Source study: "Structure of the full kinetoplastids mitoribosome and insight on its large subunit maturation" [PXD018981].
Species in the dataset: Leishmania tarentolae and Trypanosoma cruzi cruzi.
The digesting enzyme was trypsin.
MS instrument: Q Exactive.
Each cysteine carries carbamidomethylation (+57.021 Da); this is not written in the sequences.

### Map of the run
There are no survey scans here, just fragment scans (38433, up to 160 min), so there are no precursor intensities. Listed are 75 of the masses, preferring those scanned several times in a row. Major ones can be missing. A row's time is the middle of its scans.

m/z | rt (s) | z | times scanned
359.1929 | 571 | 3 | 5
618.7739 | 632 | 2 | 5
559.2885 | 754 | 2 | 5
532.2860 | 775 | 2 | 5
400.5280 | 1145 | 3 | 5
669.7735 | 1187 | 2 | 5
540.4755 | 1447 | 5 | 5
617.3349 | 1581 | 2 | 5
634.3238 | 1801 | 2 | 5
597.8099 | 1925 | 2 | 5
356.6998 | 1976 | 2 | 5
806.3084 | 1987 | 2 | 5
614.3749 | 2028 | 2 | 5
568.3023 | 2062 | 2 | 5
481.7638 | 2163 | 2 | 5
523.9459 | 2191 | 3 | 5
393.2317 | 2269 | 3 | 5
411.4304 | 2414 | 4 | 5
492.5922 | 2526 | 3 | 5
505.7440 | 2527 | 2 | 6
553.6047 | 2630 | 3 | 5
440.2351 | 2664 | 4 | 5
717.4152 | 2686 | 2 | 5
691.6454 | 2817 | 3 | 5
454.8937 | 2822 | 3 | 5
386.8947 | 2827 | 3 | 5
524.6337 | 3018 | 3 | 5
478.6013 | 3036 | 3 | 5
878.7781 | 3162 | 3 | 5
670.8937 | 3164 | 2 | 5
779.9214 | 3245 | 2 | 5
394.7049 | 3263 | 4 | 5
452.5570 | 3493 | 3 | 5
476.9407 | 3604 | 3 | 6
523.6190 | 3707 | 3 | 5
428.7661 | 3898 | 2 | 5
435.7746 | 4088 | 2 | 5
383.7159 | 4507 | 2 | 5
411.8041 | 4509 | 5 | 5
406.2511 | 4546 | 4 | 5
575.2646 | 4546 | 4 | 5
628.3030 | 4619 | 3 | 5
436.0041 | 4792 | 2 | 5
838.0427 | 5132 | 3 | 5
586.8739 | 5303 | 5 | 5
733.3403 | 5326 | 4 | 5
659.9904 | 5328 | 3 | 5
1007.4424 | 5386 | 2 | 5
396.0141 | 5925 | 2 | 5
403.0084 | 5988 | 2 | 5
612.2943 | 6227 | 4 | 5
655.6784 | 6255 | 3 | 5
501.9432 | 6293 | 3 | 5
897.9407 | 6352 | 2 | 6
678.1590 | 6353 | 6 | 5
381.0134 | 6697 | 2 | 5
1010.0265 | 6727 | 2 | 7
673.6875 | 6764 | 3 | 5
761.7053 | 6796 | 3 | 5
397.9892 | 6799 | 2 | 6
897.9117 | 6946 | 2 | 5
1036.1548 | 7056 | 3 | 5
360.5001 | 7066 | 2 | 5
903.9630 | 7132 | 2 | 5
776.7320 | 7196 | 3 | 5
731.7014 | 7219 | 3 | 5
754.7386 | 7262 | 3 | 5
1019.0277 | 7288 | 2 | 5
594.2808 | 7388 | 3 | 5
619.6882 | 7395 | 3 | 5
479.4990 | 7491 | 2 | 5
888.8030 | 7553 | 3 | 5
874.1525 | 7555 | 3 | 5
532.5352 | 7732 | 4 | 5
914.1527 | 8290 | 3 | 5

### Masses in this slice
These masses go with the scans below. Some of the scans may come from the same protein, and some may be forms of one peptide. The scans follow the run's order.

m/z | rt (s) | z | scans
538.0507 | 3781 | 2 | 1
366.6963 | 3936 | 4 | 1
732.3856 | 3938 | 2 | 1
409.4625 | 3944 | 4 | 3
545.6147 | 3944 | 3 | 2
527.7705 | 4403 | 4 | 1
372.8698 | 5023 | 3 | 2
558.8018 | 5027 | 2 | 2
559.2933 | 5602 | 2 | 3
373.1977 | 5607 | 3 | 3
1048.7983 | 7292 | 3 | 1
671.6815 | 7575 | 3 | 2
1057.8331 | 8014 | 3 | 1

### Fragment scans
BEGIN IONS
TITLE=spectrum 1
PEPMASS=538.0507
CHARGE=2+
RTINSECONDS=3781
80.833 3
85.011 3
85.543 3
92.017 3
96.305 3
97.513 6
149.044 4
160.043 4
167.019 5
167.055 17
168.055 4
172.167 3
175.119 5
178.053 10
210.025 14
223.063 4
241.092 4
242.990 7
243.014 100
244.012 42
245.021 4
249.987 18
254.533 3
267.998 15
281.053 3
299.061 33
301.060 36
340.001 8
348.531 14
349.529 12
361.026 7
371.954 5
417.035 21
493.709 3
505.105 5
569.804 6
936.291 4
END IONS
Best match: not identified

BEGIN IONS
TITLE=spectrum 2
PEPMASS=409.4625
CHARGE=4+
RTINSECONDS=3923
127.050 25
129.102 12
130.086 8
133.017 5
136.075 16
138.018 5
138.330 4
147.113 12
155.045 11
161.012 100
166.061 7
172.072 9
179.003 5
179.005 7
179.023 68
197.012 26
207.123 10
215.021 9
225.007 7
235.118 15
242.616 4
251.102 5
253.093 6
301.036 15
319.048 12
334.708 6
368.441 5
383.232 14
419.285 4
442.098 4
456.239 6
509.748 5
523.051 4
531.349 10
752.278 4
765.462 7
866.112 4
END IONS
Best match: GNPHDSYVPHVTIAK
Conf.: probable, 90%
Peak identities:
* 129.102 = y1-H2O
* 130.086 = y1-NH3
* 136.075 = Imm-Y
* 147.113 = y1
* 155.045 = b2-NH3
* 172.072 = b2
* 334.708 = y6^2+
* 383.232 = y7^2+
* 456.239 = y12^3+
* 531.349 = y5
* 765.462 = y7

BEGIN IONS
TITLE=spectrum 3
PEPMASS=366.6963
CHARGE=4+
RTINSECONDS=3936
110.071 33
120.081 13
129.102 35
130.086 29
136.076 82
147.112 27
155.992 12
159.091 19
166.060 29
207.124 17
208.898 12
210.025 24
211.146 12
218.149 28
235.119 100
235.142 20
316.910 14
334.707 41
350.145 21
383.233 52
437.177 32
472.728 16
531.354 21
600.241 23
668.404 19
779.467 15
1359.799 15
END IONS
Against scan 2, the neutral mass is about 171.06 Da lighter. Shared peaks include that scan's y1, y5, y6^2+ and y7^2+.
Best match: PHDSYVPHVTIAK
Conf.: secure, 99%
Peak identities:
* 110.071 = Imm-H
* 129.102 = y1-H2O
* 130.086 = y1-NH3
* 136.076 = Imm-Y
* 147.112 = y1
* 207.124 = a2
* 218.149 = y2
* 235.119 = b2
* 334.707 = y6^2+
* 350.145 = b3
* 383.233 = y7^2+
* 437.177 = b4
* 531.354 = y5
* 600.241 = b5
* 668.404 = y6

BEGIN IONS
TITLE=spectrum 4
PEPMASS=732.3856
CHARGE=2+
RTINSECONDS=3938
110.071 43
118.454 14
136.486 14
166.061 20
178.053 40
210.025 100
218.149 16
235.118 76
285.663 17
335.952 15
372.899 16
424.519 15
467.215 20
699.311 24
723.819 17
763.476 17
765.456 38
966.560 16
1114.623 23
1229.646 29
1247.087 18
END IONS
Best match: PHDSYVPHVTIAK
Conf.: probable, 90%
Peak identities:
* 110.071 = Imm-H
* 218.149 = y2
* 235.118 = b2
* 467.215 = b8^2+
* 699.311 = b6
* 765.456 = y7
* 1114.623 = y10
* 1229.646 = y11

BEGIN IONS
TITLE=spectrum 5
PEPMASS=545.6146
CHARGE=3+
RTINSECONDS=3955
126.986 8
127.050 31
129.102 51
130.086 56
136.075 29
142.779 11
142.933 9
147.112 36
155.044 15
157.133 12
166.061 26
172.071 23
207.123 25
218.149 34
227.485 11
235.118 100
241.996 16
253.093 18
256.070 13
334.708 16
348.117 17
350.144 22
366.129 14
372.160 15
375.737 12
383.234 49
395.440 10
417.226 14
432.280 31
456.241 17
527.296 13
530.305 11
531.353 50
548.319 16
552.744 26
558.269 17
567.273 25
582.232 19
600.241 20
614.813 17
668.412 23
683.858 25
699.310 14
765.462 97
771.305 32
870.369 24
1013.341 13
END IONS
Same neutral mass as scan 2, at another charge. Shared peaks include that scan's b2, y1, y5, y6^2+, y7, y7^2+ and y12^3+.
Best match: GNPHDSYVPHVTIAK
Conf.: secure, 99%
Peak identities:
* 129.102 = y1-H2O
* 130.086 = y1-NH3
* 136.075 = Imm-Y
* 147.112 = y1
* 155.044 = b2-NH3
* 172.071 = b2
* 207.123 = internal PH-CO
* 218.149 = y2
* 235.118 = internal PH
* 253.093 = internal HD
* 334.708 = y6^2+
* 348.117 = internal DSY-H2O
* 350.144 = internal PHD
* 366.129 = internal DSY
* 383.234 = y7^2+
* 432.280 = y4
* 456.241 = y12^3+
* 531.353 = y5
* 548.319 = internal PHVTI
* 552.744 = b10^2+
* 600.241 = internal PHDSY
* 668.412 = y6
* 683.858 = y12^2+
* 699.310 = internal PHDSYV
* 765.462 = y7
* 771.305 = b7
* 870.369 = b8

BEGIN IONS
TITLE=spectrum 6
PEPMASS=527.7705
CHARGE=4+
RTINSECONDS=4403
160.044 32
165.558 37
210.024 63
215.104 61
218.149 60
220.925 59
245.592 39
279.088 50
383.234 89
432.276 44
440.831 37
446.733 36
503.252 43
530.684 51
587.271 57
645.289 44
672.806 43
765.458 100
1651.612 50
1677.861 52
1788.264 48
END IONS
Against scan 5, the neutral mass is about 473.23 Da heavier. Shared peaks include scan 5's y2, y4, y7 and y7^2+.
Best match: VDMKGNPHDSYVPHVTIAK
Conf.: uncertain, 60%
Peak identities:
* 215.104 = b2
* 218.149 = y2
* 383.234 = y7^2+
* 432.276 = y4
* 765.458 = y7

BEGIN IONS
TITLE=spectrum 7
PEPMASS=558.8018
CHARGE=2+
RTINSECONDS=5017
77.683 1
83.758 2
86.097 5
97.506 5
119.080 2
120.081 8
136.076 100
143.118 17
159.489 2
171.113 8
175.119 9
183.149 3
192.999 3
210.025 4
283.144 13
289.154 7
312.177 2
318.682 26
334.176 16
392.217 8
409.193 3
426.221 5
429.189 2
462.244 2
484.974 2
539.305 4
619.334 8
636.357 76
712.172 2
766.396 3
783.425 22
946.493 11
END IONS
Best match: GLYFPINHR
Conf.: secure, 99%
Peak identities:
* 86.097 = Imm-L/I
* 120.081 = Imm-F
* 136.076 = Imm-Y
* 143.118 = a2
* 171.113 = b2
* 175.119 = y1
* 312.177 = y2
* 318.682 = y5^2+
* 334.176 = b3
* 392.217 = y6^2+
* 409.193 = y3-NH3
* 426.221 = y3
* 462.244 = internal PINH
* 539.305 = y4
* 619.334 = y5-NH3
* 636.357 = y5
* 766.396 = y6-NH3
* 783.425 = y6
* 946.493 = y7

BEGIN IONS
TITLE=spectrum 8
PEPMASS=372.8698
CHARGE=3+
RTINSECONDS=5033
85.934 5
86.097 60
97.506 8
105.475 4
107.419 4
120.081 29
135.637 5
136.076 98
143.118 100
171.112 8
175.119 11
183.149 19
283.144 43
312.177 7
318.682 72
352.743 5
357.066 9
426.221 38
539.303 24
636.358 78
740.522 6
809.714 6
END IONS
The same neutral mass as scan 7, in a different charge state and at about the same time. The peaks in common include scan 7's b2, y1, y2, y3, y4, y5 and y5^2+.
Best match: GLYFPINHR
Conf.: secure, 99%
Peak identities:
* 86.097 = Imm-L/I
* 120.081 = Imm-F
* 136.076 = Imm-Y
* 143.118 = a2
* 171.112 = b2
* 175.119 = y1
* 312.177 = y2
* 318.682 = y5^2+
* 426.221 = y3
* 539.303 = y4
* 636.358 = y5

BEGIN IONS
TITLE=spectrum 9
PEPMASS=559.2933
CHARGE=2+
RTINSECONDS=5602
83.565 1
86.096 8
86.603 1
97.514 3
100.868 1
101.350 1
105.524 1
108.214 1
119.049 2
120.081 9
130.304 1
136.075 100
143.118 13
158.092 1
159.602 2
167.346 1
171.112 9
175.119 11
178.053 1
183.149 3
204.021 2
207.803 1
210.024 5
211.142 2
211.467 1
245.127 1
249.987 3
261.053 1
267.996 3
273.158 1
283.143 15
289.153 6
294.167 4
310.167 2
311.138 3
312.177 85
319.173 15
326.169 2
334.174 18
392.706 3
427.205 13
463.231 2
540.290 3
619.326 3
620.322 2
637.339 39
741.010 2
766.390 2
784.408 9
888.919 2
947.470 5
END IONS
Relative to scan 7, the neutral mass is about 0.98 Da heavier. Recurring here: scan 7's b2, b3, y1 and y2. Shifted by that mass, divided by the ion's charge: scan 7's y3 to 427.205, y4 to 540.290, y5 to 637.339, y5^2+ to 319.173, y6 to 784.408.
Best match: GLYFPIN[Deamidated]HR
Conf.: secure, 99%
Peak identities:
* 86.096 = Imm-L/I
* 120.081 = Imm-F
* 136.075 = Imm-Y
* 143.118 = a2
* 158.092 = y1-NH3
* 171.112 = b2
* 175.119 = y1
* 183.149 = internal PI-CO
* 211.142 = internal PI
* 245.127 = internal FP
* 283.143 = internal YF-CO
* 294.167 = y2-H2O
* 311.138 = internal YF
* 312.177 = y2
* 319.173 = y5^2+
* 326.169 = internal PIN[Deamidated]
* 334.174 = b3
* 392.706 = y6^2+
* 427.205 = y3
* 463.231 = b4-H2O
* 540.290 = y4
* 637.339 = y5
* 784.408 = y6
* 947.470 = y7

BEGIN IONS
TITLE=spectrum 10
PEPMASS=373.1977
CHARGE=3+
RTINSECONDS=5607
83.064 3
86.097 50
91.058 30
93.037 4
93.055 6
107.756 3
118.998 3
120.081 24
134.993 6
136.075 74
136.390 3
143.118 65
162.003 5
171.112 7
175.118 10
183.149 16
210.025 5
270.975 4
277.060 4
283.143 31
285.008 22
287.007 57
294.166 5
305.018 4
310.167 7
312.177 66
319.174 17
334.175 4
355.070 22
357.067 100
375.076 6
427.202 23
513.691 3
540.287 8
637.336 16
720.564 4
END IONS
The same neutral mass as scan 9, at another charge and at about the same time. The peaks in common include scan 9's b2, b3, y1, y2, y3, y4, y5 and y5^2+.
Best match: GLYFPIN[Deamidated]HR
Conf.: secure, 99%
Peak identities:
* 86.097 = Imm-L/I
* 120.081 = Imm-F
* 136.075 = Imm-Y
* 143.118 = a2
* 171.112 = b2
* 175.118 = y1
* 294.166 = y2-H2O
* 312.177 = y2
* 319.174 = y5^2+
* 334.175 = b3
* 427.202 = y3
* 540.287 = y4
* 637.336 = y5

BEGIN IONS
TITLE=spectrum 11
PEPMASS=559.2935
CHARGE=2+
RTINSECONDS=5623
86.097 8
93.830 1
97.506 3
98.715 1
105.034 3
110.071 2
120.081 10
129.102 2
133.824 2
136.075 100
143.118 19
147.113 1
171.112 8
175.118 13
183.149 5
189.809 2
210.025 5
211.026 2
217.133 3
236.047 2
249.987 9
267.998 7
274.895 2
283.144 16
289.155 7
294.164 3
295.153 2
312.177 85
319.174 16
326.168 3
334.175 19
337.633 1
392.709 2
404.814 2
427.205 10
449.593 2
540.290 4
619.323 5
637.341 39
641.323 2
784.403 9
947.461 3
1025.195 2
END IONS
The same precursor as scan 9 and at about the same time. The peaks in common include that scan's y1, y2, y3, y4, y5, y5^2+, y6 and y6^2+.
Best match: GLYFPIN[Deamidated]HR
Conf.: secure, 99%
Peak identities:
* 86.097 = Imm-L/I
* 110.071 = Imm-H
* 120.081 = Imm-F
* 136.075 = Imm-Y
* 143.118 = a2
* 171.112 = b2
* 175.118 = y1
* 294.164 = y2-H2O
* 295.153 = y2-NH3
* 312.177 = y2
* 319.174 = y5^2+
* 326.168 = internal PIN[Deamidated]
* 334.175 = b3
* 392.709 = y6^2+
* 427.205 = y3
* 540.290 = y4
* 637.341 = y5
* 784.403 = y6

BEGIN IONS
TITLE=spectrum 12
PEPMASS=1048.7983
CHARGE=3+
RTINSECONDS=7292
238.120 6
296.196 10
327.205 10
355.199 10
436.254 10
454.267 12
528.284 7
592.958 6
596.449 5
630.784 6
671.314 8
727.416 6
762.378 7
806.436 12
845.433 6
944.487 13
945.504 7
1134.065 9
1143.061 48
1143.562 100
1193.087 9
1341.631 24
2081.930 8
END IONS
Best match: not identified

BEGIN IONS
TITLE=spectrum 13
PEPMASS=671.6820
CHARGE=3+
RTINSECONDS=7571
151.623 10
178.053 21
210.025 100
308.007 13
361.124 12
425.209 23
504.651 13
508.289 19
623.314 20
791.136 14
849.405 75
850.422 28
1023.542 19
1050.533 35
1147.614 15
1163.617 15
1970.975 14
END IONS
Best match: IAAERYAAGFLPEDYIGR at M+1
Conf.: uncertain, 60%
Peak identities:
* 425.209 = y7^2+
* 508.289 = y4
* 623.314 = y5
* 849.405 = y7
* 1050.533 = b10
* 1163.617 = b11

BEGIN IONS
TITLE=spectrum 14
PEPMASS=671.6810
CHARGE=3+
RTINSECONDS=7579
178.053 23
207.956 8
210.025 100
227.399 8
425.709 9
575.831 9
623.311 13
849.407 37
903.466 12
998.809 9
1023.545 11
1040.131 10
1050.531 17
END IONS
Best match: IAAERYAAGFLPEDYIGR at M+1
Conf.: uncertain, 60%
Peak identities:
* 623.311 = y5
* 849.407 = y7
* 903.466 = b9
* 1050.531 = b10

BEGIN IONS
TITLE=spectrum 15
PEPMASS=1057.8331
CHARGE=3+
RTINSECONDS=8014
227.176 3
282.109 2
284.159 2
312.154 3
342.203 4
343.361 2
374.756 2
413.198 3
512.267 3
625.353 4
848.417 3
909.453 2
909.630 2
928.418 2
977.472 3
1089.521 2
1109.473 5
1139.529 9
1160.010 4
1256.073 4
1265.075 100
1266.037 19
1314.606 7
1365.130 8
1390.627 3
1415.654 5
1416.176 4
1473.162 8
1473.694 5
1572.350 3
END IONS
Best match: LLDTTVPLTYAEGEEVWDEGEYAQMRR
Conf.: probable, 90%
Peak identities:
* 227.176 = b2
* 342.203 = b3
* 625.353 = b6-H2O
* 1109.473 = y18^2+
* 1139.529 = y9
* 1160.010 = y19^2+
* 1256.073 = y21-H2O^2+
* 1265.075 = y21^2+
* 1314.606 = y22^2+
* 1365.130 = y23^2+
* 1415.654 = y24^2+
* 1473.162 = y25^2+

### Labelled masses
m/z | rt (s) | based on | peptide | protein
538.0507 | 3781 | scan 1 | unlabelled | -
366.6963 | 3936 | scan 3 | PHDSYVPHVTIAK | A-kinase anchor protein 7-like phosphoesterase domain-containing protein (A0A640KNW8)
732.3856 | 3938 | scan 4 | PHDSYVPHVTIAK | A-kinase anchor protein 7-like phosphoesterase domain-containing protein (A0A640KNW8)
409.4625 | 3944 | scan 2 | GNPHDSYVPHVTIAK | A-kinase anchor protein 7-like phosphoesterase domain-containing protein (A0A640KNW8)
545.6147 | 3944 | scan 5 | GNPHDSYVPHVTIAK | A-kinase anchor protein 7-like phosphoesterase domain-containing protein (A0A640KNW8)
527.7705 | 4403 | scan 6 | VDMKGNPHDSYVPHVTIAK (uncertain) | A-kinase anchor protein 7-like phosphoesterase domain-containing protein (A0A640KNW8), if the peptide is right
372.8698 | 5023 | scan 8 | GLYFPINHR | A-kinase anchor protein 7-like phosphoesterase domain-containing protein (A0A640KNW8)
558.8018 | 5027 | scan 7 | GLYFPINHR | A-kinase anchor protein 7-like phosphoesterase domain-containing protein (A0A640KNW8)
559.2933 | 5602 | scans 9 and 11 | GLYFPIN[Deamidated]HR | A-kinase anchor protein 7-like phosphoesterase domain-containing protein (A0A640KNW8)
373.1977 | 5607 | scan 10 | GLYFPIN[Deamidated]HR | A-kinase anchor protein 7-like phosphoesterase domain-containing protein (A0A640KNW8)
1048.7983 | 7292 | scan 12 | unlabelled | -
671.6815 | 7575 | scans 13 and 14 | IAAERYAAGFLPEDYIGR at M+1 (uncertain) | Fungal lipase-type domain-containing protein (A0A2V2XP68), if the peptide is right
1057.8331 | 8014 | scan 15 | LLDTTVPLTYAEGEEVWDEGEYAQMRR | Fungal lipase-type domain-containing protein (A0A2V2XP68)

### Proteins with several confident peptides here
- Scans 2, 3, 4, 5, 7, 8, 9, 10 and 11: 3 peptides of A-kinase anchor protein 7-like phosphoesterase domain-containing protein (LtaPh_3207000, A0A640KNW8, Leishmania tarentolae). These scans cover residues 16-24 and 211-225 of its 282 residues. Scan 6 may belong here too.